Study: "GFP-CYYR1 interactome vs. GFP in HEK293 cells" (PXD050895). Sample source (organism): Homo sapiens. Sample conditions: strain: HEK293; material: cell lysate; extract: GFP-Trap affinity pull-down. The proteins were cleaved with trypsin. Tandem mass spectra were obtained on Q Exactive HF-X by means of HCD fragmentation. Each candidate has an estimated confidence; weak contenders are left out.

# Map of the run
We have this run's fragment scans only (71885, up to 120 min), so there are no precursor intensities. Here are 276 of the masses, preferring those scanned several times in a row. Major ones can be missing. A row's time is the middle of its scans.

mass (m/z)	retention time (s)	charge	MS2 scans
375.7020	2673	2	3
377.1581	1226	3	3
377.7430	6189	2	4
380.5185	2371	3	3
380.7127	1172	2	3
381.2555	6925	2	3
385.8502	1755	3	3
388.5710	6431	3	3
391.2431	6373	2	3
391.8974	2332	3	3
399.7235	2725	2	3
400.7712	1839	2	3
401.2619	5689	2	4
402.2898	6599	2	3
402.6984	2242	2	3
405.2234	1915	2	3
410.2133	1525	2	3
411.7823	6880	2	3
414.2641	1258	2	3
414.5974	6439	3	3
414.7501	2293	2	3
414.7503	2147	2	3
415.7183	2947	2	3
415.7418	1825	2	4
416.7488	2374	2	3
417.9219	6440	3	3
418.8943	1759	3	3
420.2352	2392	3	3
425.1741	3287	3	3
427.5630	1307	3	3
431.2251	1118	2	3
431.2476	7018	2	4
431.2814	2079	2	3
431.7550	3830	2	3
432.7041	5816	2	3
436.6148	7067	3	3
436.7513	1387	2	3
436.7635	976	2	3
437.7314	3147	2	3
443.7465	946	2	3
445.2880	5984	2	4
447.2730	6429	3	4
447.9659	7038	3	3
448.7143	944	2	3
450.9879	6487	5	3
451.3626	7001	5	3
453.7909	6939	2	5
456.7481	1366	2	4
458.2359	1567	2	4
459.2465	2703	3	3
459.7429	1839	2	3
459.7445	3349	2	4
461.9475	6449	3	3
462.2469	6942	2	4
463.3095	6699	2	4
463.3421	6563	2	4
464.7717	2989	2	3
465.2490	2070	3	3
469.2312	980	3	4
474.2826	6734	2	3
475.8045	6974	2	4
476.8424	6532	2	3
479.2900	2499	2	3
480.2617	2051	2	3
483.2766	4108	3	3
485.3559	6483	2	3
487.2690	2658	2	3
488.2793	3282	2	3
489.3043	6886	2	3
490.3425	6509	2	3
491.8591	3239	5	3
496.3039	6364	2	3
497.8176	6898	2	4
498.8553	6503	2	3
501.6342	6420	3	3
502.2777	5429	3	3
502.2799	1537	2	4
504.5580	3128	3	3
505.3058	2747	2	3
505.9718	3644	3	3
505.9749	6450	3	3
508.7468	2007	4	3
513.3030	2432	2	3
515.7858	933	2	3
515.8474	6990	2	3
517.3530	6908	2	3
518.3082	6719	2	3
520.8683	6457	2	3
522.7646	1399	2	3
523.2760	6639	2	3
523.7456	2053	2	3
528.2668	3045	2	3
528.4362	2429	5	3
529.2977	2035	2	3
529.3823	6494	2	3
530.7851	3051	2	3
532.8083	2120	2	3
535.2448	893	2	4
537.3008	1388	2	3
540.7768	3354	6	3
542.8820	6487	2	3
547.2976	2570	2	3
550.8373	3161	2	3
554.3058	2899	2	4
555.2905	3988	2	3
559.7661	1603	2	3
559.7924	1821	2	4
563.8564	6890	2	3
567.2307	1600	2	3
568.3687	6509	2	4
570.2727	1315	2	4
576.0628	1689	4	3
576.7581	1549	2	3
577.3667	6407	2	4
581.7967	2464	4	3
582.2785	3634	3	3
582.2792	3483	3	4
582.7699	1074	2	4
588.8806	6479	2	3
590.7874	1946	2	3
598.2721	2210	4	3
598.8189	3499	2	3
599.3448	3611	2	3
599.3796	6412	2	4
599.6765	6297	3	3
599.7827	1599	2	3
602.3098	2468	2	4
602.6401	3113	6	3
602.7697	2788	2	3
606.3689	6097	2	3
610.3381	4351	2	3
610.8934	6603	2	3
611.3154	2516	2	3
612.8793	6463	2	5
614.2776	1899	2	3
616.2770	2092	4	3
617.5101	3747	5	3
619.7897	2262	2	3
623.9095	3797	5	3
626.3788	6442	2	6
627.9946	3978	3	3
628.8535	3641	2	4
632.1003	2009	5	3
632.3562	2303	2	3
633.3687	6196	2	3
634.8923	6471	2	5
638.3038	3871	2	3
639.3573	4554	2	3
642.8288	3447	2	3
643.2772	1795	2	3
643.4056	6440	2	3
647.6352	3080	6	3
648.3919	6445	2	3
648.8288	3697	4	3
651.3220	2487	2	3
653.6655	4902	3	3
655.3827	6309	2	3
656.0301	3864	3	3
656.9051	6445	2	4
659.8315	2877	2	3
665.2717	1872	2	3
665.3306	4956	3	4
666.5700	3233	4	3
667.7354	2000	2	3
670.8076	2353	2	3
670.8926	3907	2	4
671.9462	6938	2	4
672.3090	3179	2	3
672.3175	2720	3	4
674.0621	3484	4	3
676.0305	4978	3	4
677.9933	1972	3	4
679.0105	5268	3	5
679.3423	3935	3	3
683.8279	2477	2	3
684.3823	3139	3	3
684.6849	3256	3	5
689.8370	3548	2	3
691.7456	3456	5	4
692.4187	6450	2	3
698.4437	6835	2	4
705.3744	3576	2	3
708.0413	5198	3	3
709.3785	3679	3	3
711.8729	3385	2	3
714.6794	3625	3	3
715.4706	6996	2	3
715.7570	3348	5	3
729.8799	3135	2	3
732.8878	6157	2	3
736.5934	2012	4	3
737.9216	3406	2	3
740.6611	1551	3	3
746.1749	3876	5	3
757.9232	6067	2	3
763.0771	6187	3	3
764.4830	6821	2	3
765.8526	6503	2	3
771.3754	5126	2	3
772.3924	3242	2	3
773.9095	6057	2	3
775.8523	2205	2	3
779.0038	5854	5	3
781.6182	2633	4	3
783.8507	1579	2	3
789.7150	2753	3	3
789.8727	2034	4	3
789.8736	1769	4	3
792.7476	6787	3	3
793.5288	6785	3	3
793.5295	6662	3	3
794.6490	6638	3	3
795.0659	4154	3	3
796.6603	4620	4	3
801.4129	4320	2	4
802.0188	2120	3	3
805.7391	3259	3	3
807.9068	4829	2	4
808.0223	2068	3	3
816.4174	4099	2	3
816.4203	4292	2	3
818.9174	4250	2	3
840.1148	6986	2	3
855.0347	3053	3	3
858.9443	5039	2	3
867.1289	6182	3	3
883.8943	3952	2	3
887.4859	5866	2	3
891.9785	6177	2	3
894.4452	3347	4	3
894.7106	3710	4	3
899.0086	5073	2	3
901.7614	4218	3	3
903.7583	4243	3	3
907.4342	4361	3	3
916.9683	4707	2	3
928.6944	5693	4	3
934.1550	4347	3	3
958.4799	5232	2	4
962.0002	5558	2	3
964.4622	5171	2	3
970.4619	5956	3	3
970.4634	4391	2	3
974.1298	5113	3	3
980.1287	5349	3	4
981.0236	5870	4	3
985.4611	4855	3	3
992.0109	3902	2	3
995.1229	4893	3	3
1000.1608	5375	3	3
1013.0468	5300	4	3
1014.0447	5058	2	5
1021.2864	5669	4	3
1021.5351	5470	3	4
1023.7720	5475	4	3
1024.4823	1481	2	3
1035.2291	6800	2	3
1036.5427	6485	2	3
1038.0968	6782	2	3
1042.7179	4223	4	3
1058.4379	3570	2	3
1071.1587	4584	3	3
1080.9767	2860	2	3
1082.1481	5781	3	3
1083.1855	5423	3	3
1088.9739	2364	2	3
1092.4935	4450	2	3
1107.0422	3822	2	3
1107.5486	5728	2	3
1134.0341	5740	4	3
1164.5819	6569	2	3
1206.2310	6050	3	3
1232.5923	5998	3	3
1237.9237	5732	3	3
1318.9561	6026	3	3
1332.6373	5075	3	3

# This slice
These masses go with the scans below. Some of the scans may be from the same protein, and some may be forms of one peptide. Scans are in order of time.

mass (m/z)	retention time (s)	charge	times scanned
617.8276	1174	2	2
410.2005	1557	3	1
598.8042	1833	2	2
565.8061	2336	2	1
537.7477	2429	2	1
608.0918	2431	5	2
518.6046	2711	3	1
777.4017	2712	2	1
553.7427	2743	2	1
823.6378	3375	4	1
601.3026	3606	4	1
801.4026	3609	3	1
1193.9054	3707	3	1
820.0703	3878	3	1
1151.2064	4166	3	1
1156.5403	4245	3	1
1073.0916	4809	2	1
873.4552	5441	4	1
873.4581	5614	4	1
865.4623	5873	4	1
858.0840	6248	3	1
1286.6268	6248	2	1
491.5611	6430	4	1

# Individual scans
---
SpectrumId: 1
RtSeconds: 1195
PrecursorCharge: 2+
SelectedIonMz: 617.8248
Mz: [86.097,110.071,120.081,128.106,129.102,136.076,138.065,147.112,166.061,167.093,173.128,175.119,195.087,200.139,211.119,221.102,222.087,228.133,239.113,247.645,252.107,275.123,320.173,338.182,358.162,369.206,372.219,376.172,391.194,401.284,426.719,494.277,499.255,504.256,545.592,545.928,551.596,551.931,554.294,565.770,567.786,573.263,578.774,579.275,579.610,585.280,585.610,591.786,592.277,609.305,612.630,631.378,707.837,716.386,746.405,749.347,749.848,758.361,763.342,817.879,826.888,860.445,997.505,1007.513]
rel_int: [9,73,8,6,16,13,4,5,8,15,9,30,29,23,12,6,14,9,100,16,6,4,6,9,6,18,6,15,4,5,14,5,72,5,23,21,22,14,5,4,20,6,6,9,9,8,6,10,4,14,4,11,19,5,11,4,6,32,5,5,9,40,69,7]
What it could be:
1. NLYQSEKPQK: 0.90
Protein: Protein zwilch homolog (ZWILCH, Q9H900)
Peak labels: 147.11 [y1]; 372.22 [y3]; 716.39 [y6]; 1007.51 [y8]; 504.26 [y8(2+)]; 228.13 [b2]; 391.19 [b3]; 129.10 [y1-H2O]; 200.14 [a2]; 609.31 [prec-NH3(2+)]; 86.10 [immonium L/I]; 136.08 [immonium Y]

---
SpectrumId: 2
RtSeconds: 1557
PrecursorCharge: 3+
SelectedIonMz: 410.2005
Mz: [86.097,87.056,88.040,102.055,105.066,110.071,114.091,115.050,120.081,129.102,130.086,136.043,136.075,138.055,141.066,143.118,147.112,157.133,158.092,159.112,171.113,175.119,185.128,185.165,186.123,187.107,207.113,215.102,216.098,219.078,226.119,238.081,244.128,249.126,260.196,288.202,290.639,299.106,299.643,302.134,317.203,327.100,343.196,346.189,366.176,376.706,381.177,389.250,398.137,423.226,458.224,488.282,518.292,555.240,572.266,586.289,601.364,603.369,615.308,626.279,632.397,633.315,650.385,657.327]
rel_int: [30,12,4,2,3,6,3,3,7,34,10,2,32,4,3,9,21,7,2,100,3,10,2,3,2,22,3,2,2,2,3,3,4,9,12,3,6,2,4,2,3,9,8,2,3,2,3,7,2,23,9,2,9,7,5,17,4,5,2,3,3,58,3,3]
What it could be:
1. KDVDNAYM[+31.9898]IK: 0.90
Protein: Keratin, type II cytoskeletal 2 epidermal (KRT2, P35908) (or a close relative), a common contaminant
Peak labels: 147.11 [y1]; 260.20 [y2]; 423.23 [y3]; 586.29 [y4]; 657.33 [y5]; 244.13 [b2]; 343.20 [b3]; 458.22 [b4]; 572.27 [b5]; 129.10 [y1-H2O]; 130.09 [y1-NH3]; 226.12 [b2-H2O]; 555.24 [b5-NH3]; 626.28 [b6-NH3]; 398.14 [int(AYM[+31.9898])]; 86.10 [immonium L/I]; 87.06 [immonium N]; 88.04 [immonium D]; 136.08 [immonium Y]

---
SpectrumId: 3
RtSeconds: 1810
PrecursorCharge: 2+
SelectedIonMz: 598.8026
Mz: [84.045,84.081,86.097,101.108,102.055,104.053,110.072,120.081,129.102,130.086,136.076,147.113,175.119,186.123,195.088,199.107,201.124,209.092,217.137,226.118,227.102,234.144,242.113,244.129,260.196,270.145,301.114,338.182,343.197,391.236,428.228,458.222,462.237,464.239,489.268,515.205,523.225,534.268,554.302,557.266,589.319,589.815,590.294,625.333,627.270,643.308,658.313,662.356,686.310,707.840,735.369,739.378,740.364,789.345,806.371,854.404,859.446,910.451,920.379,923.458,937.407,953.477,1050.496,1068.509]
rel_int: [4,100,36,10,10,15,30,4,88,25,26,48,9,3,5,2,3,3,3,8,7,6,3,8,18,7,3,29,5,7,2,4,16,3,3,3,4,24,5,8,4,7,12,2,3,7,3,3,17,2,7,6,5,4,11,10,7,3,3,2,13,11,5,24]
Compared with scan 2, the neutral mass is about 31.99 Da lighter. Recurring here: scan 2's b2, b3, b4, y1 and y2. Moved by the same mass: scan 2's y3 to 391.24, y4 to 554.30, y5 to 625.33.
What it could be:
1. KDVDNAYMIK: 0.99
Protein: Keratin, type II cytoskeletal 2 epidermal (KRT2, P35908) (or a close relative), a common contaminant
Peak labels: 147.11 [y1]; 260.20 [y2]; 391.24 [y3]; 554.30 [y4]; 625.33 [y5]; 739.38 [y6]; 854.40 [y7]; 953.48 [y8]; 1068.51 [y9]; 244.13 [b2]; 343.20 [b3]; 458.22 [b4]; 643.31 [b6]; 806.37 [b7]; 937.41 [b8]; 1050.50 [b9]; 129.10 [y1-H2O]; 130.09 [y1-NH3]; 226.12 [b2-H2O]; 227.10 [b2-NH3]; 789.35 [b7-NH3]; 920.38 [b8-NH3]; 101.11 [a1]; 590.29 [prec-NH3(2+)]; 301.11 [int(DNA)]; 84.08 [immonium K-NH3]; 86.10 [immonium L/I]; 104.05 [immonium M]; 136.08 [immonium Y]

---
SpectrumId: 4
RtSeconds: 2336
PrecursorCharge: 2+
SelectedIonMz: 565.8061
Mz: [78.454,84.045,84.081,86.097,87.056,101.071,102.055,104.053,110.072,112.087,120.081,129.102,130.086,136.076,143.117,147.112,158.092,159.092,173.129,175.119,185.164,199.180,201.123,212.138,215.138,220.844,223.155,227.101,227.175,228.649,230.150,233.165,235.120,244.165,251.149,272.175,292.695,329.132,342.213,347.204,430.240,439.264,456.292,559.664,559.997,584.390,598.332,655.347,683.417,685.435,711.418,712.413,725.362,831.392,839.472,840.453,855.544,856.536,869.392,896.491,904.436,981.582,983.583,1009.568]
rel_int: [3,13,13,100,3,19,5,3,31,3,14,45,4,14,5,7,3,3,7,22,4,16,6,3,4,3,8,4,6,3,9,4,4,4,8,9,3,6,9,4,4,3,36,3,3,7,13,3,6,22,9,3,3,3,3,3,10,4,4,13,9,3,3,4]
What it could be:
1. LLSADADGQIK: 0.45
2. something else: 0.55
Protein: Mediator of RNA polymerase II transcription subunit 16 (MED16, Q9Y2X0), if the peptide is right
Peak labels: 147.11 [y1]; 904.44 [y9]; 227.18 [b2]; 129.10 [y1-H2O]; 130.09 [y1-NH3]; 199.18 [a2]; 84.05 [immonium Q-NH3]; 84.08 [immonium K-NH3]; 86.10 [immonium L/I]; 101.07 [immonium Q]
Probably mixed in: VLRDNIQGITKPAIR, 3+, precursor 565.34. Ions: 175.12 [y1]; 456.29 [y4]; 584.39 [y5]; 598.33 [b5]; 685.44 [y6]; 711.42 [b6]; 839.47 [b7]; 855.54 [y8]; 896.49 [b8]

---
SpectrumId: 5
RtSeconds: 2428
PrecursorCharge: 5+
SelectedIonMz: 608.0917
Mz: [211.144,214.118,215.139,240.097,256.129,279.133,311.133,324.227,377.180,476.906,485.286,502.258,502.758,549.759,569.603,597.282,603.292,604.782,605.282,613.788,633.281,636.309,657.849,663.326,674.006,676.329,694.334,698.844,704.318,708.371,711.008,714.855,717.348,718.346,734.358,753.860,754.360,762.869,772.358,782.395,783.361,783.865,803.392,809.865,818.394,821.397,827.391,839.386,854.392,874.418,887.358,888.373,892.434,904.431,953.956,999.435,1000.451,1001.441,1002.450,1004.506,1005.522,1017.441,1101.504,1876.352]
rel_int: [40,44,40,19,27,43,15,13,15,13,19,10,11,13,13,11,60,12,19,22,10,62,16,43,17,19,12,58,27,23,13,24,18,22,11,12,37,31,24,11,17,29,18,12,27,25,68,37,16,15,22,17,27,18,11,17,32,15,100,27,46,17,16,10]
What it could be: no reliable match

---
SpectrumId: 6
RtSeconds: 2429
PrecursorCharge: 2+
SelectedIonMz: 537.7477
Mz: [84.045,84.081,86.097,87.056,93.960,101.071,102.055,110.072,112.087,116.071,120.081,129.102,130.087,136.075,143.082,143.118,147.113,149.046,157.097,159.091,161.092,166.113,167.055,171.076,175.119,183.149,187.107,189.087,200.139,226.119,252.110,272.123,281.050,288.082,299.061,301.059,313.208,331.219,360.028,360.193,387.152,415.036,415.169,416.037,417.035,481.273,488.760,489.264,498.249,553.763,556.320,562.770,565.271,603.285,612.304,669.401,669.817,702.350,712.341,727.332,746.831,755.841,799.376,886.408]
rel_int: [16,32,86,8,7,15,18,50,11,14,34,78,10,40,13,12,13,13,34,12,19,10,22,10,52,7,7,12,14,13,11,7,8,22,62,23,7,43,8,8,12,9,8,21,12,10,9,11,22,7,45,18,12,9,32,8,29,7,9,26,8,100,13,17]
What it could be:
1. STSSFSCLSR: 0.99
Protein: Keratin, type II cytoskeletal 2 epidermal (KRT2, P35908) (or a close relative), a common contaminant
Peak labels: 175.12 [y1]; 565.27 [y5]; 712.34 [y6]; 799.38 [y7]; 886.41 [y8]; 189.09 [b2]; 171.08 [b2-H2O]; 161.09 [a2]; 86.10 [immonium L/I]; 112.09 [immonium R-NH3]; 120.08 [immonium F]

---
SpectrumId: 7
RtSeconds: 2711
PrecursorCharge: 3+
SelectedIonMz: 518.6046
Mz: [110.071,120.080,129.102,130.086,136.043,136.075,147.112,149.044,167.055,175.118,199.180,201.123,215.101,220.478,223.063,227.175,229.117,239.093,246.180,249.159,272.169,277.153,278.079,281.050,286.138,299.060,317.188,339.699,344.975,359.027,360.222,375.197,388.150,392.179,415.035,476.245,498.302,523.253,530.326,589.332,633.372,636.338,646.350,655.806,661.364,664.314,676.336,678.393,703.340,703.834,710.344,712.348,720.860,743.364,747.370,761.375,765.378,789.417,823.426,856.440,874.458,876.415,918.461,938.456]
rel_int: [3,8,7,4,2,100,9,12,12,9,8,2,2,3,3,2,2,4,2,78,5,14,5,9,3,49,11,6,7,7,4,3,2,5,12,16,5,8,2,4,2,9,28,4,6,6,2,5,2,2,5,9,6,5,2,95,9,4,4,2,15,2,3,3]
What it could be:
1. LLRDYQELM[+31.9898]NVK: 0.90
Protein: Keratin, type II cytoskeletal 2 epidermal (KRT2, P35908) (or a close relative), a common contaminant
Peak labels: 147.11 [y1]; 246.18 [y2]; 360.22 [y3]; 523.25 [y4]; 636.34 [y5]; 765.38 [y6]; 664.31 [y10(2+)]; 720.86 [y11(2+)]; 227.18 [b2]; 498.30 [b4]; 661.36 [b5]; 789.42 [b6]; 918.46 [b7]; 129.10 [y1-H2O]; 130.09 [y1-NH3]; 747.37 [y6-H2O]; 876.42 [y7-NH3]; 655.81 [y10-NH3(2+)]; 712.35 [y11-NH3(2+)]; 199.18 [a2]; 633.37 [a5]; 136.08 [immonium Y]

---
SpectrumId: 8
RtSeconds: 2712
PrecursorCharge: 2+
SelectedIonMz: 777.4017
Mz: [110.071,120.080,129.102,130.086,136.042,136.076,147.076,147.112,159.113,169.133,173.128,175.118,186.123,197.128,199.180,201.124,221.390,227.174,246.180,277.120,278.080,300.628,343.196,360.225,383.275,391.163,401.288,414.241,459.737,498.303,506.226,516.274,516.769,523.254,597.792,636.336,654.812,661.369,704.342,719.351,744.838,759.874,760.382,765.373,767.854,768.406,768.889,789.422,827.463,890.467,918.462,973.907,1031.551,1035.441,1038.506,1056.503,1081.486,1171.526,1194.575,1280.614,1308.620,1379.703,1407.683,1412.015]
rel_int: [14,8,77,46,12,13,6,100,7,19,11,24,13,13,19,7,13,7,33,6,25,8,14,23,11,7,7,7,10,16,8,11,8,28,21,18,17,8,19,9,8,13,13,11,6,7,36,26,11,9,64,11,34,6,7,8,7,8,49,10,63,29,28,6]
The same neutral mass as scan 7, at another charge and at about the same time. Recurring here: scan 7's b6, b7, y1, y2, y3, y4, y5 and y6.
What it could be:
1. LLRDYQELM[+31.9898]NVK: 0.90
Protein: Keratin, type II cytoskeletal 2 epidermal (KRT2, P35908) (or a close relative), a common contaminant
Peak labels: 147.11 [y1]; 246.18 [y2]; 360.23 [y3]; 523.25 [y4]; 636.34 [y5]; 765.37 [y6]; 1056.50 [y8]; 1171.53 [y9]; 227.17 [b2]; 383.28 [b3]; 498.30 [b4]; 661.37 [b5]; 789.42 [b6]; 918.46 [b7]; 459.74 [b7(2+)]; 1031.55 [b8]; 516.27 [b8(2+)]; 1194.58 [b9]; 597.79 [b9(2+)]; 1308.62 [b10]; 654.81 [b10(2+)]; 1407.68 [b11]; 704.34 [b11(2+)]; 129.10 [y1-H2O]; 130.09 [y1-NH3]; 343.20 [y3-NH3]; 506.23 [y4-NH3]; 199.18 [a2]; 890.47 [a7]; 768.41 [prec-H2O(2+)]; 768.89 [prec-NH3(2+)]; 277.12 [int(LM[+31.9898])]; 278.08 [int(M[+31.9898]N)]; 391.16 [int(LM[+31.9898]N)]; 136.08 [immonium Y]

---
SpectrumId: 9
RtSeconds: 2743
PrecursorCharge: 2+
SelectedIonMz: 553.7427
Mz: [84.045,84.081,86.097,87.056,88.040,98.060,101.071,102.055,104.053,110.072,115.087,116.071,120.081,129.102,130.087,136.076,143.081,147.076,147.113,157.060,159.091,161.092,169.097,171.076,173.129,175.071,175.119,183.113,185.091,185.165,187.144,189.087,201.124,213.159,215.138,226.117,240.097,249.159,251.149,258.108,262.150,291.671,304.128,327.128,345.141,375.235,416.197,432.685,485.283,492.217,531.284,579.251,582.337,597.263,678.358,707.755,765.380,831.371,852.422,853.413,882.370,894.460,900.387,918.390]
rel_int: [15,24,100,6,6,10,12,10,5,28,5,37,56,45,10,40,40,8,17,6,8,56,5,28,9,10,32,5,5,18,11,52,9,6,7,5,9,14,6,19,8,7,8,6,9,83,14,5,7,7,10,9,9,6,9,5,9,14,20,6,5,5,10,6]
Relative to scan 6, this peptide measures about 31.99 Da heavier. Recurring here: scan 6's b2 and y1. Moved by the same mass: scan 6's y7 to 831.37, y8 to 918.39.
What it could be:
1. STSSFSC[+31.9898]LSR: 0.85
2. something else: 0.15
Protein: Keratin, type II cytoskeletal 2 epidermal (KRT2, P35908) (or a close relative), a common contaminant
Peak labels: 175.12 [y1]; 262.15 [y2]; 375.24 [y3]; 831.37 [y7]; 918.39 [y8]; 189.09 [b2]; 597.26 [b6]; 900.39 [y8-H2O]; 171.08 [b2-H2O]; 258.11 [b3-H2O]; 345.14 [b4-H2O]; 492.22 [b5-H2O]; 579.25 [b6-H2O]; 161.09 [a2]; 147.08 [int(SS-CO)]; 157.06 [int(SS-H2O)]; 173.13 [int(LS-CO)]; 175.07 [int(SS)]; 183.11 [int(LS-H2O)]; 201.12 [int(LS)]; 86.10 [immonium L/I]; 120.08 [immonium F]

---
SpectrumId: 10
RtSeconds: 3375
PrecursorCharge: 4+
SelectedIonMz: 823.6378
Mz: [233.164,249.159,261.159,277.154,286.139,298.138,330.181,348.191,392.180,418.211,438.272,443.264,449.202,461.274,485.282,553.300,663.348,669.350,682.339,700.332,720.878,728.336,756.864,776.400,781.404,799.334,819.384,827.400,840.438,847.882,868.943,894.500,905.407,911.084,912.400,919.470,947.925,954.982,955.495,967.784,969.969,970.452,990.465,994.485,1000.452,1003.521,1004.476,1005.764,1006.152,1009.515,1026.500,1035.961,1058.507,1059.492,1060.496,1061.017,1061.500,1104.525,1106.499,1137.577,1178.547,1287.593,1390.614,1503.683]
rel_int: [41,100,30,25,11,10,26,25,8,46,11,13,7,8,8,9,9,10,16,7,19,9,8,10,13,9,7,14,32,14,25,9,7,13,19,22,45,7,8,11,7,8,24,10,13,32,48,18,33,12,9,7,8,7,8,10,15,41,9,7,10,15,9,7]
What it could be:
1. YLDGLTAERTSQN[+0.9840]SELNNM[+15.9949]QDLVEDYKK: 0.25
2. YLDGLTAERTSQ[+0.9840]NSELNNM[+15.9949]QDLVEDYKK: 0.25
3. YLDGLTAERTSQNSELNN[+0.9840]M[+15.9949]QDLVEDYKK: 0.25
4. YLDGLTAERTSQNSELN[+0.9840]NM[+15.9949]QDLVEDYKK: 0.05
5. something else: 0.20
Protein: Keratin, type II cytoskeletal 2 epidermal (KRT2, P35908) (or a close relative), a common contaminant, if the peptide is right
Peak labels (top candidate): 438.27 [y3]; 553.30 [y4]; 682.34 [y5]; 781.40 [y6]; 894.50 [y7]; 1009.52 [y8]; 1137.58 [y9]; 756.86 [y12(2+)]; 277.15 [b2]; 392.18 [b3]; 449.20 [b4]; 663.35 [b6]; 1004.48 [b18(2+)]; 970.45 [y16-NH3(2+)]; 249.16 [a2]; 819.38 [prec-NH3(4+)]; 286.14 [int(LDG)]

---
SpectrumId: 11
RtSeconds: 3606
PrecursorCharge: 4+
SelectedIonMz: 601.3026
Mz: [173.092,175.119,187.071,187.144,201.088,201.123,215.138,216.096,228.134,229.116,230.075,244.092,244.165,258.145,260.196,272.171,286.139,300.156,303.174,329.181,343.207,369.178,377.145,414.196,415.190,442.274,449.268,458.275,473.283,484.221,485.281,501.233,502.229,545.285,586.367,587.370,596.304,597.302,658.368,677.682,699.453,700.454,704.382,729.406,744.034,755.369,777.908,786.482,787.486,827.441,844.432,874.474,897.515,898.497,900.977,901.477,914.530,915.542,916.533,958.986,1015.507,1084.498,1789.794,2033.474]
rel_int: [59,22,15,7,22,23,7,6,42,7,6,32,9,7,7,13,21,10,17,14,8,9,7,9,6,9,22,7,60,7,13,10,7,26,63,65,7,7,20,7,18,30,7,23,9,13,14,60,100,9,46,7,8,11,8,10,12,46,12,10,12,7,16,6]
What it could be:
1. TAAENDFVTLKKDVDNAYM[+15.9949]IK: 0.90
Protein: Keratin, type II cytoskeletal 2 epidermal (KRT2, P35908) (or a close relative), a common contaminant
Peak labels: 260.20 [y2]; 755.37 [y6]; 1084.50 [y9]; 777.91 [y13(2+)]; 827.44 [y14(2+)]; 900.98 [y15(2+)]; 1015.51 [y17(2+)]; 744.03 [y19(3+)]; 173.09 [b2]; 901.48 [y15(2+) iso1]

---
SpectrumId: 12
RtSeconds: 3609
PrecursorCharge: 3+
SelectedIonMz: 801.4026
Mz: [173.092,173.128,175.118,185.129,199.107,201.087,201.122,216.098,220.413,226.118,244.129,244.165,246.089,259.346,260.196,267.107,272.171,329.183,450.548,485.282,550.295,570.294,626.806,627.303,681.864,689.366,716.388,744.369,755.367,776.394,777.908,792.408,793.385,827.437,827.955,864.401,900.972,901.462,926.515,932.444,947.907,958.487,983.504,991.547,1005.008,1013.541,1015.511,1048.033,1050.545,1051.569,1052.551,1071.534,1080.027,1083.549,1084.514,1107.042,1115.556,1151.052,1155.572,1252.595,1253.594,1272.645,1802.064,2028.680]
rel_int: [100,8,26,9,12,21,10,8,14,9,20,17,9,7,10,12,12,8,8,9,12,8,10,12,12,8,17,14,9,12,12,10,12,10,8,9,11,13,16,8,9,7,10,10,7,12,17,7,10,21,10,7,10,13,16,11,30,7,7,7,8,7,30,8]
Same neutral mass as scan 11, at another charge and at about the same time. Shared peaks include scan 11's b2, y2, y6, y9, y13(2+), y14(2+), y15(2+) and y17(2+).
What it could be:
1. TAAENDFVTLKKDVDNAYM[+15.9949]IK: 0.99
Protein: Keratin, type II cytoskeletal 2 epidermal (KRT2, P35908) (or a close relative), a common contaminant
Peak labels: 260.20 [y2]; 570.29 [y4]; 755.37 [y6]; 1084.51 [y9]; 777.91 [y13(2+)]; 827.44 [y14(2+)]; 900.97 [y15(2+)]; 958.49 [y16(2+)]; 1015.51 [y17(2+)]; 1080.03 [y18(2+)]; 1115.56 [y19(2+)]; 1151.05 [y20(2+)]; 173.09 [b2]; 244.13 [b3]; 1048.03 [y18-CH4SO(2+)]; 1071.53 [y18-NH3(2+)]; 1083.55 [y19-CH4SO(2+)]; 1107.04 [y19-NH3(2+)]; 226.12 [b3-H2O]

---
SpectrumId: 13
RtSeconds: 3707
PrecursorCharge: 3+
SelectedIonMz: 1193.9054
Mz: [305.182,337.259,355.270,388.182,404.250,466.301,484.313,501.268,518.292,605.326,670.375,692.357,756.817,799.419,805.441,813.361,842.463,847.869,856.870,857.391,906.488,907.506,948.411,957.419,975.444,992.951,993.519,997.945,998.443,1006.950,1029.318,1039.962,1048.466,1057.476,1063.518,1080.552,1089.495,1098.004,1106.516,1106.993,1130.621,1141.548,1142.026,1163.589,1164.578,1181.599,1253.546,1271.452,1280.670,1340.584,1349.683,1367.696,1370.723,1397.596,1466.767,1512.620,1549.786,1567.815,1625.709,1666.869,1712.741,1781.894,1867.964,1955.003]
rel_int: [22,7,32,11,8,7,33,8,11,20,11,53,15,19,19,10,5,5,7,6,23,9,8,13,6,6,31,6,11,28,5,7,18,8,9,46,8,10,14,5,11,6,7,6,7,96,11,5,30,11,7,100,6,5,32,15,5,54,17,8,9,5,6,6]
What it could be:
1. KLLEGEEC[+47.9847]RM[+15.9949]SGDLSSNVTVSVTSSTISSNVASK: 0.85
2. something else: 0.15
Protein: Keratin, type II cytoskeletal 2 epidermal (KRT2, P35908) (or a close relative), a common contaminant
Peak labels: 305.18 [y3]; 404.25 [y4]; 518.29 [y5]; 605.33 [y6]; 692.36 [y7]; 805.44 [y8]; 906.49 [y9]; 993.52 [y10]; 1080.55 [y11]; 1181.60 [y12]; 1280.67 [y13]; 1367.70 [y14]; 1466.77 [y15]; 1567.82 [y16]; 1666.87 [y17]; 1867.96 [y19]; 1955.00 [y20]; 355.27 [b3]; 484.31 [b4]; 670.38 [b6]; 799.42 [b7]; 1106.52 [b9]; 1253.55 [b10]; 1340.58 [b11]; 1397.60 [b12]; 1512.62 [b13]; 756.82 [b13(2+)]; 1625.71 [b14]; 813.36 [b14(2+)]; 1712.74 [b15]; 856.87 [b15(2+)]; 957.42 [b17(2+)]; 1006.95 [b18(2+)]; 1057.48 [b19(2+)]; 1106.99 [b20(2+)]; 501.27 [y5-NH3]; 1063.52 [y11-NH3]; 1163.59 [y12-H2O]; 1164.58 [y12-NH3]; 1349.68 [y14-H2O]; 337.26 [b3-H2O]; 466.30 [b4-H2O]; 1089.50 [b9-NH3]; 847.87 [b15-H2O(2+)]; 948.41 [b17-H2O(2+)]; 997.95 [b18-H2O(2+)]; 998.44 [b18-NH3(2+)]; 1048.47 [b19-H2O(2+)]; 1098.00 [b20-H2O(2+)]; 388.18 [int(SSNV)]

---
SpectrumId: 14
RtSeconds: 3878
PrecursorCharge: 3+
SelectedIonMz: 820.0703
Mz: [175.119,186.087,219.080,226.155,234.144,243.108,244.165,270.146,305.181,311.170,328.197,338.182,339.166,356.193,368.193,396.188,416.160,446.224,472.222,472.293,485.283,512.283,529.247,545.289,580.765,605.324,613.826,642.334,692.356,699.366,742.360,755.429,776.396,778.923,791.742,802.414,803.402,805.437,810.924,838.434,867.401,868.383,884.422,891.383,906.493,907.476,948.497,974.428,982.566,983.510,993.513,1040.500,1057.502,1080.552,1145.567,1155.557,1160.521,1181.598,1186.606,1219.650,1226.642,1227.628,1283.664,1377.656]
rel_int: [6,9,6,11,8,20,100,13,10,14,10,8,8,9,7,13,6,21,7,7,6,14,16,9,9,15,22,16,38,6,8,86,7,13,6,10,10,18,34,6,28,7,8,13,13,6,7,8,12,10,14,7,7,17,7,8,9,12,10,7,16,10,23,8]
Against scan 13, this peptide measures about 1121.51 Da lighter. Recurring here: scan 13's y3, y6, y7, y8, y9, y10, y11 and y12. Moved by the same mass: scan 13's b11 to 219.08 (b2 here).
What it could be:
1. MSGDLSSNVTVSVTSSTISSNVASK: 0.90
Protein: Keratin, type II cytoskeletal 2 epidermal (KRT2, P35908) (or a close relative), a common contaminant
Peak labels: 234.14 [y2]; 305.18 [y3]; 605.32 [y6]; 692.36 [y7]; 805.44 [y8]; 906.49 [y9]; 993.51 [y10]; 1080.55 [y11]; 1181.60 [y12]; 219.08 [b2]; 891.38 [b9]; 1155.56 [y24-NH3(2+)]; 974.43 [b10-H2O]; 1160.52 [b12-H2O]

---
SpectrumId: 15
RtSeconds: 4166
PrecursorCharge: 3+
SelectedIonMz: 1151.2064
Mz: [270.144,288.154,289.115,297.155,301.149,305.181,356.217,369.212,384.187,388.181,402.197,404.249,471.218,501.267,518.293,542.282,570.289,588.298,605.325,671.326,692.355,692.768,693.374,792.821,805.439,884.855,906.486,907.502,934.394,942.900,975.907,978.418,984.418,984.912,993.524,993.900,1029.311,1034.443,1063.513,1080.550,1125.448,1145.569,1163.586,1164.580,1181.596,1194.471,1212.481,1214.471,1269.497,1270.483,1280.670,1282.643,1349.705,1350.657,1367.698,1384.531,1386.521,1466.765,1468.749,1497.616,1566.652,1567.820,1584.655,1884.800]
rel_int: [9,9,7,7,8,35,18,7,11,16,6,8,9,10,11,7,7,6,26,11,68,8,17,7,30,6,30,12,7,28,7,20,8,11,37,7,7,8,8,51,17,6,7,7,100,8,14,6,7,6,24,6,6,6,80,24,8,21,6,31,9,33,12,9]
Relative to scan 13, the neutral mass is about 128.10 Da lighter. The peaks in common include that scan's y9, y10, y11, y12, y13, y14, y15 and y16. Moved by the same mass: that scan's b4 to 356.22 (b3 here), b6 to 542.28 (b5 here), b7 to 671.33 (b6 here), b9 to 978.42 (b8 here), b10 to 1125.45 (b9 here).
What it could be:
1. LLEGEEC[+47.9847]RM[+15.9949]SGDLSSNVTVSVTSSTISSNVASK: 0.85
2. something else: 0.15
Protein: Keratin, type II cytoskeletal 2 epidermal (KRT2, P35908) (or a close relative), a common contaminant
Peak labels: 305.18 [y3]; 404.25 [y4]; 518.29 [y5]; 605.33 [y6]; 692.36 [y7]; 805.44 [y8]; 906.49 [y9]; 993.52 [y10]; 1080.55 [y11]; 1181.60 [y12]; 1280.67 [y13]; 1367.70 [y14]; 1466.77 [y15]; 1567.82 [y16]; 356.22 [b3]; 542.28 [b5]; 671.33 [b6]; 978.42 [b8]; 1125.45 [b9]; 1212.48 [b10]; 1269.50 [b11]; 1384.53 [b12]; 692.77 [b12(2+)]; 1497.62 [b13]; 1584.66 [b14]; 792.82 [b14(2+)]; 1884.80 [b17]; 942.90 [b17(2+)]; 288.15 [y3-NH3]; 501.27 [y5-NH3]; 588.30 [y6-NH3]; 1163.59 [y12-H2O]; 1164.58 [y12-NH3]; 1194.47 [b10-H2O]; 884.86 [b16-NH3(2+)]; 934.39 [b17-NH3(2+)]; 984.42 [b18-H2O(2+)]; 984.91 [b18-NH3(2+)]; 1034.44 [b19-NH3(2+)]; 289.12 [int(SSN)]; 301.15 [int(SNV)]; 388.18 [int(SSNV)]; 402.20 [int(LSSN)]

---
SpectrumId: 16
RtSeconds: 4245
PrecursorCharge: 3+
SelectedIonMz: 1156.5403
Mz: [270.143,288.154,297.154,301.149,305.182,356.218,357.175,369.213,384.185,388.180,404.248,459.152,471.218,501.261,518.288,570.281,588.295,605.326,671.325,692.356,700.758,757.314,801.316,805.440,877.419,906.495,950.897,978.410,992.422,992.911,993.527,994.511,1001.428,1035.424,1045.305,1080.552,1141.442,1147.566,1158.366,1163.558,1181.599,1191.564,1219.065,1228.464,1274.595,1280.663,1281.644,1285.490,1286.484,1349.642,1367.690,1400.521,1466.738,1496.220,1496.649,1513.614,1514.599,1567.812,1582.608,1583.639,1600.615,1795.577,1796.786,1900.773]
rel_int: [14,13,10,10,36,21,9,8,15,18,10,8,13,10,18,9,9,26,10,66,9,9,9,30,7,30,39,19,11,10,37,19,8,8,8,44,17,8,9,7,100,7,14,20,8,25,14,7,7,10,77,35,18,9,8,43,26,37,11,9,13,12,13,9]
Relative to scan 14, the neutral mass is about 1009.41 Da heavier. The peaks in common include scan 14's y3, y6, y7, y8, y9, y10, y11 and y12. Moved by the same mass: that scan's b2 to 1228.46 (b10 here), b9 to 1900.77 (b17 here).
What it could be:
1. LLEGEECRMS[+79.9663]GDLSSNVTVSVTSSTISSNVASK: 0.60
2. something else: 0.40
Protein: Keratin, type II cytoskeletal 2 epidermal (KRT2, P35908) (or a close relative), a common contaminant, if the peptide is right
Peak labels: 305.18 [y3]; 404.25 [y4]; 518.29 [y5]; 605.33 [y6]; 692.36 [y7]; 805.44 [y8]; 906.50 [y9]; 993.53 [y10]; 1080.55 [y11]; 1181.60 [y12]; 1280.66 [y13]; 1367.69 [y14]; 1567.81 [y16]; 356.22 [b3]; 671.33 [b6]; 1228.46 [b10]; 1285.49 [b11]; 1400.52 [b12]; 700.76 [b12(2+)]; 1513.61 [b13]; 757.31 [b13(2+)]; 1600.62 [b14]; 1900.77 [b17]; 950.90 [b17(2+)]; 1001.43 [b18(2+)]; 288.15 [y3-NH3]; 501.26 [y5-NH3]; 588.30 [y6-NH3]; 1582.61 [b14-H2O]; 1583.64 [b14-NH3]; 992.42 [b18-H2O(2+)]; 992.91 [b18-NH3(2+)]; 301.15 [int(SNV)]; 388.18 [int(SSNV)]; 1286.48 [b11 iso1]

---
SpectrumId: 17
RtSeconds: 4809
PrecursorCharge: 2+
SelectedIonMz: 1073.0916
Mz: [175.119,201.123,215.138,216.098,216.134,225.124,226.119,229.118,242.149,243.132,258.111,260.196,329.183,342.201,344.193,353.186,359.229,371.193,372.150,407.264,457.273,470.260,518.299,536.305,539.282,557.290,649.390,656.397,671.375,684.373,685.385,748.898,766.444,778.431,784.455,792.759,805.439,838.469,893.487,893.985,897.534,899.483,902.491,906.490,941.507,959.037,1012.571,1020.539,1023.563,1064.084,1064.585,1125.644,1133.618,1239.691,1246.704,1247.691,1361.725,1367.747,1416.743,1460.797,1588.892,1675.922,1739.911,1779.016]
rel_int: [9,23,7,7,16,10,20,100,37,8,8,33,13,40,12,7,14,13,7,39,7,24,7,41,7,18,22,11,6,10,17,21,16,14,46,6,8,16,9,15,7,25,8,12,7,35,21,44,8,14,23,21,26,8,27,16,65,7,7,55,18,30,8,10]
What it could be:
1. VELQSKVDLLNQEIEFLK: 0.99
Protein: Keratin, type II cytoskeletal 2 epidermal (KRT2, P35908) (or a close relative), a common contaminant
Peak labels: 260.20 [y2]; 407.26 [y3]; 536.31 [y4]; 649.39 [y5]; 778.43 [y6]; 906.49 [y7]; 1020.54 [y8]; 1133.62 [y9]; 1246.70 [y10]; 1361.73 [y11]; 1460.80 [y12]; 1588.89 [y13]; 1675.92 [y14]; 838.47 [y14(2+)]; 902.49 [y15(2+)]; 959.04 [y16(2+)]; 1023.56 [y17(2+)]; 229.12 [b2]; 342.20 [b3]; 470.26 [b4]; 557.29 [b5]; 685.39 [b6]; 784.46 [b7]; 899.48 [b8]; 1012.57 [b9]; 1125.64 [b10]; 1239.69 [b11]; 1367.75 [b12]; 684.37 [b12(2+)]; 748.90 [b13(2+)]; 805.44 [b14(2+)]; 518.30 [y4-H2O]; 893.49 [y15-H2O(2+)]; 893.99 [y15-NH3(2+)]; 539.28 [b5-H2O]; 766.44 [b7-H2O]; 201.12 [a2]; 1064.08 [prec-H2O(2+)]; 1064.59 [prec-NH3(2+)]; 215.14 [int(EL-CO)]; 216.10 [int(QS)]; 216.13 [int(SK)]; 225.12 [int(EL-H2O)]; 242.15 [int(LQ)]; 243.13 [int(EL)]; 329.18 [int(LQS)]; 344.19 [int(QSK)]; 371.19 [int(ELQ)]; 372.15 [int(NQE)]; 457.27 [int(LQSK)]

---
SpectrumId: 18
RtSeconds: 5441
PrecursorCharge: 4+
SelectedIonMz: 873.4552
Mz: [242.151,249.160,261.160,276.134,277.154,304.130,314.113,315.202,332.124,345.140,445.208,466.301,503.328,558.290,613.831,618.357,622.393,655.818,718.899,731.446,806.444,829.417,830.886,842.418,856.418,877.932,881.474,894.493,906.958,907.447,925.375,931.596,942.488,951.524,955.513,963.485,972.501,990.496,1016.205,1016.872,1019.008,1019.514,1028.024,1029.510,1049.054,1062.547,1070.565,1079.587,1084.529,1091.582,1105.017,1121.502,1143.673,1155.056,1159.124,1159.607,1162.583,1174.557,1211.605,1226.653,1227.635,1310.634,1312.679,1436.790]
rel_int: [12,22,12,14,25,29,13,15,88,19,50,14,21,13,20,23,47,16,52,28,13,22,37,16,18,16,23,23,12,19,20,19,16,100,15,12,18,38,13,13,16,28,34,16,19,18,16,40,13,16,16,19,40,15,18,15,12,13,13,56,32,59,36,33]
What it could be:
1. W[+15.9949]ELLQQM[+15.9949]NVGTRPINLEPIFQGYIDSLKR: 0.75
2. something else: 0.25
Protein: Keratin, type II cytoskeletal 2 epidermal (KRT2, P35908) (or a close relative), a common contaminant, if the peptide is right
Peak labels: 503.33 [y4]; 618.36 [y5]; 731.45 [y6]; 951.52 [y8]; 1079.59 [y9]; 1226.65 [y10]; 613.83 [y10(2+)]; 1436.79 [y12]; 718.90 [y12(2+)]; 1159.12 [y20(2+)]; 1016.21 [y26(3+)]; 332.12 [b2]; 445.21 [b3]; 558.29 [b4]; 1174.56 [b9]; 906.96 [b15(2+)]; 1028.02 [b17(2+)]; 1062.55 [y9-NH3]; 314.11 [b2-H2O]; 1019.01 [b17-H2O(2+)]; 1019.51 [b17-NH3(2+)]; 304.13 [a2]; 242.15 [int(LQ)]; 249.16 [int(YI-CO)]; 261.16 [int(IF)]; 276.13 [int(FQ)]; 277.15 [int(YI)]

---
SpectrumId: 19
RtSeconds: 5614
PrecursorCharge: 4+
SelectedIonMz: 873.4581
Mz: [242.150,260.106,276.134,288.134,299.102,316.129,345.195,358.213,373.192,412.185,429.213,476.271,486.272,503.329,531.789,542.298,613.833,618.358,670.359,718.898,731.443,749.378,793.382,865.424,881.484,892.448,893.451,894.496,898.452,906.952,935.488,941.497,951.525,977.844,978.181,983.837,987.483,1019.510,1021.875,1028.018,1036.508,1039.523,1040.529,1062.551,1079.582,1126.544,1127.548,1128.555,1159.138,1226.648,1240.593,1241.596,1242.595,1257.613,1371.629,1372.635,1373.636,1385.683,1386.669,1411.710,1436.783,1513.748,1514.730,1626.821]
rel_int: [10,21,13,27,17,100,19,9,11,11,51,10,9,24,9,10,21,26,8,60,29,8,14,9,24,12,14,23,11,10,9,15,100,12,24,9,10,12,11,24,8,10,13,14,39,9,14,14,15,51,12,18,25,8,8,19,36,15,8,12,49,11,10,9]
What it could be:
1. WELLQQM[+31.9898]NVGTRPINLEPIFQGYIDSLKR: 0.85
2. something else: 0.15
Protein: Keratin, type II cytoskeletal 2 epidermal (KRT2, P35908) (or a close relative), a common contaminant
Peak labels: 503.33 [y4]; 618.36 [y5]; 731.44 [y6]; 894.50 [y7]; 951.53 [y8]; 476.27 [y8(2+)]; 1079.58 [y9]; 1226.65 [y10]; 613.83 [y10(2+)]; 1436.78 [y12]; 718.90 [y12(2+)]; 1159.14 [y20(2+)]; 983.84 [y25(3+)]; 316.13 [b2]; 429.21 [b3]; 542.30 [b4]; 670.36 [b5]; 793.38 [b13(2+)]; 906.95 [b15(2+)]; 1028.02 [b17(2+)]; 1062.55 [y9-NH3]; 531.79 [y9-NH3(2+)]; 898.45 [b15-NH3(2+)]; 1019.51 [b17-NH3(2+)]; 288.13 [a2]; 242.15 [int(LQ)]; 276.13 [int(FQ)]; 358.21 [int(PIF)]; 486.27 [int(PIFQ)]

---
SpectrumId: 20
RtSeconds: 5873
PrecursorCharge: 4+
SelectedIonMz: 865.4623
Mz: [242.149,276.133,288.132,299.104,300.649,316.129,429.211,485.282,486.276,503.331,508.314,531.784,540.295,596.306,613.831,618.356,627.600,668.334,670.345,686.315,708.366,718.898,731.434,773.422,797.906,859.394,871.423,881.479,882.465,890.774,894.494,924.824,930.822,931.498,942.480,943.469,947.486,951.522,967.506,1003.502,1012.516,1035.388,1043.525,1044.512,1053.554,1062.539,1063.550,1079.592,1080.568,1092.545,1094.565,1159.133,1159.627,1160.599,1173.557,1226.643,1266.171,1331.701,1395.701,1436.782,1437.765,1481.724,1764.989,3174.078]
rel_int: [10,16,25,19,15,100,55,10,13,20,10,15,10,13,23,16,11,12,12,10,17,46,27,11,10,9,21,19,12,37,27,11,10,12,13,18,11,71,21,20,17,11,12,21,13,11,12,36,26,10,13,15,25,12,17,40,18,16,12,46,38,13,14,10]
Relative to scan 19, the neutral mass is about 31.98 Da lighter. Shared peaks include scan 19's y7, y8, y9, y10, y10(2+), y12, y12(2+) and y20(2+).
What it could be:
1. WELLQQMNVGTRPINLEPIFQGYIDSLKR: 0.90
Protein: Keratin, type II cytoskeletal 2 epidermal (KRT2, P35908) (or a close relative), a common contaminant
Peak labels: 503.33 [y4]; 618.36 [y5]; 731.43 [y6]; 894.49 [y7]; 951.52 [y8]; 1079.59 [y9]; 540.30 [y9(2+)]; 1226.64 [y10]; 613.83 [y10(2+)]; 1436.78 [y12]; 718.90 [y12(2+)]; 1159.13 [y20(2+)]; 316.13 [b2]; 429.21 [b3]; 670.35 [b5]; 947.49 [b16(2+)]; 1062.54 [y9-NH3]; 531.78 [y9-NH3(2+)]; 1003.50 [b17-NH3(2+)]; 288.13 [a2]; 242.15 [int(LQ)]; 276.13 [int(FQ)]; 1063.55 [y9-NH3 iso1]; 1159.63 [y20(2+) iso1]

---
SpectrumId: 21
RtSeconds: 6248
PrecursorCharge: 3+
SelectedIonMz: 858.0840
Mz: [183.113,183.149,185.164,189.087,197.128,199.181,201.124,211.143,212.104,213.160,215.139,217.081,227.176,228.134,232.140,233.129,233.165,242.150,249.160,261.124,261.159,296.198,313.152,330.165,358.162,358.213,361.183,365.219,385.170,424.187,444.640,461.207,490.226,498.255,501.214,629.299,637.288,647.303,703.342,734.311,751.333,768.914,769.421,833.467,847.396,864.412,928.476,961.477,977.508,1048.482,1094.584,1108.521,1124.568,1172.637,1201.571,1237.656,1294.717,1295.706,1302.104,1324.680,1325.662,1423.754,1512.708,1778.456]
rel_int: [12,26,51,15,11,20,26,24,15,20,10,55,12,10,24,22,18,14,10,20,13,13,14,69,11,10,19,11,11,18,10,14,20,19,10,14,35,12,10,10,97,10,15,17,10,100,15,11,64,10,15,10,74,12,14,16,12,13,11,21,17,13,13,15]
What it could be:
1. SELMSVTPNTGMSLFIINFEEGR: 0.99
Protein: Fructose-2,6-bisphosphatase TIGAR (TIGAR, Q9NQ88)
Peak labels: 232.14 [y2]; 361.18 [y3]; 490.23 [y4]; 637.29 [y5]; 751.33 [y6]; 864.41 [y7]; 977.51 [y8]; 1124.57 [y9]; 1237.66 [y10]; 1324.68 [y11]; 217.08 [b2]; 330.17 [b3]; 461.21 [b4]; 647.30 [b6]; 734.31 [y6-NH3]; 847.40 [y7-NH3]; 629.30 [b6-H2O]; 189.09 [a2]; 183.11 [int(VT-H2O)]; 199.18 [int(II-CO)]; 201.12 [int(VT)]; 212.10 [int(PN)]; 227.18 [int(II)]; 228.13 [int(IN)]; 233.17 [int(LF-CO)]; 261.16 [int(LF)]; 313.15 [int(TPN)]; 501.21 [int(PNTGM)]

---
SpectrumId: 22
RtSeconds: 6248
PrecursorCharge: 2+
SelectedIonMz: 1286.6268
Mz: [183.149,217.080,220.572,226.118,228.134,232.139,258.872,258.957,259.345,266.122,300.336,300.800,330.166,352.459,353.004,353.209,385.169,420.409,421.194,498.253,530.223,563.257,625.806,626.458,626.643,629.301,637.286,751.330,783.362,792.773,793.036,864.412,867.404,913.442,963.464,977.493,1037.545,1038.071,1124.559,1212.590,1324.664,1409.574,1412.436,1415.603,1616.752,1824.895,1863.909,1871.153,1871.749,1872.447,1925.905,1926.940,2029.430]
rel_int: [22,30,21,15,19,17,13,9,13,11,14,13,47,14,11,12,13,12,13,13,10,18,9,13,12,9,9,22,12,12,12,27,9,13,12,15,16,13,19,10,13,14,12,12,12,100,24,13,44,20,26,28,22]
Same neutral mass as scan 21, in a different charge state and at about the same time. The peaks in common include that scan's b3, y2, y5, y6, y7, y8, y9 and y11.
What it could be:
1. SELMSVTPNTGMSLFIINFEEGR: 0.99
Protein: Fructose-2,6-bisphosphatase TIGAR (TIGAR, Q9NQ88)
Peak labels: 232.14 [y2]; 637.29 [y5]; 751.33 [y6]; 864.41 [y7]; 977.49 [y8]; 1124.56 [y9]; 1324.66 [y11]; 1824.90 [y16]; 1925.91 [y17]; 963.46 [y17(2+)]; 217.08 [b2]; 330.17 [b3]; 530.22 [b5-H2O]; 629.30 [b6-H2O]

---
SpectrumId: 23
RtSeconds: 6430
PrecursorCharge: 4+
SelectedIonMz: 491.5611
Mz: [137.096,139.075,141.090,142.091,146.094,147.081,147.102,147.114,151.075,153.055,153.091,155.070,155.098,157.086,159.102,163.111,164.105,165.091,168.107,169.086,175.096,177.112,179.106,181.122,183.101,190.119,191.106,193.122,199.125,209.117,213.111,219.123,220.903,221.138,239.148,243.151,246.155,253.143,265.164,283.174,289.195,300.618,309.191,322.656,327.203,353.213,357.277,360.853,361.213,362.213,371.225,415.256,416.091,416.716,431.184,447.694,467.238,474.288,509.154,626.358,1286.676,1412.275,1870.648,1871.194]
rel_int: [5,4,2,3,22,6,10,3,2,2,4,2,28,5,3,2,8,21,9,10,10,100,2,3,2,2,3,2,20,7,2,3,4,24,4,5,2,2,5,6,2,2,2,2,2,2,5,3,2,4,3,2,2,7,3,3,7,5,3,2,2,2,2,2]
What it could be: unknown

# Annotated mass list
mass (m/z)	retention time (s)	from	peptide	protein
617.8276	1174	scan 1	NLYQSEKPQK	ZWILCH
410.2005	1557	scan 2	KDVDNAYM[+31.9898]IK	KRT2 (or a close relative), a contaminant
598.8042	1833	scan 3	KDVDNAYMIK	KRT2 (or a close relative), a contaminant
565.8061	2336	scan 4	LLSADADGQIK (only a guess)	MED16, if the peptide is right
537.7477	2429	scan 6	STSSFSCLSR	KRT2 (or a close relative), a contaminant
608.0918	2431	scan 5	unknown	-
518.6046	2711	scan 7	LLRDYQELM[+31.9898]NVK	KRT2 (or a close relative), a contaminant
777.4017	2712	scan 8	LLRDYQELM[+31.9898]NVK	KRT2 (or a close relative), a contaminant
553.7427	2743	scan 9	STSSFSC[+31.9898]LSR	KRT2 (or a close relative), a contaminant
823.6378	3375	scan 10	YLDGLTAERTSQN[+0.9840]SELNNM[+15.9949]QDLVEDYKK (only a guess)	KRT2 (or a close relative), a contaminant, if the peptide is right
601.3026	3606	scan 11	TAAENDFVTLKKDVDNAYM[+15.9949]IK	KRT2 (or a close relative), a contaminant
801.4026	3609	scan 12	TAAENDFVTLKKDVDNAYM[+15.9949]IK	KRT2 (or a close relative), a contaminant
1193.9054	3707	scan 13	KLLEGEEC[+47.9847]RM[+15.9949]SGDLSSNVTVSVTSSTISSNVASK	KRT2 (or a close relative), a contaminant
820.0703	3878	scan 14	MSGDLSSNVTVSVTSSTISSNVASK	KRT2 (or a close relative), a contaminant
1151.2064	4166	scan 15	LLEGEEC[+47.9847]RM[+15.9949]SGDLSSNVTVSVTSSTISSNVASK	KRT2 (or a close relative), a contaminant
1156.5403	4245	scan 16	LLEGEECRMS[+79.9663]GDLSSNVTVSVTSSTISSNVASK (uncertain)	KRT2 (or a close relative), a contaminant, if the peptide is right
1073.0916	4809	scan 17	VELQSKVDLLNQEIEFLK	KRT2 (or a close relative), a contaminant
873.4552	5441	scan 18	W[+15.9949]ELLQQM[+15.9949]NVGTRPINLEPIFQGYIDSLKR (uncertain)	KRT2 (or a close relative), a contaminant, if the peptide is right
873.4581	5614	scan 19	WELLQQM[+31.9898]NVGTRPINLEPIFQGYIDSLKR	KRT2 (or a close relative), a contaminant
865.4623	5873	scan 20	WELLQQMNVGTRPINLEPIFQGYIDSLKR	KRT2 (or a close relative), a contaminant
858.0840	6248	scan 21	SELMSVTPNTGMSLFIINFEEGR	TIGAR
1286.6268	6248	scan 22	SELMSVTPNTGMSLFIINFEEGR	TIGAR
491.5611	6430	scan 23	unknown	-

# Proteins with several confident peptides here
- Scans 2, 3, 6, 7, 8, 9, 11, 12, 13, 14, 15, 17, 19 and 20: 9 peptides of Keratin, type II cytoskeletal 2 epidermal (KRT2, P35908), a common contaminant. These scans cover residues 36-45, 210-238, 276-314, 459-470 and 482-515 of its 639 residues. 1 of the peptides could also come from a close relative. Scans 10, 16 and 18 may belong here too.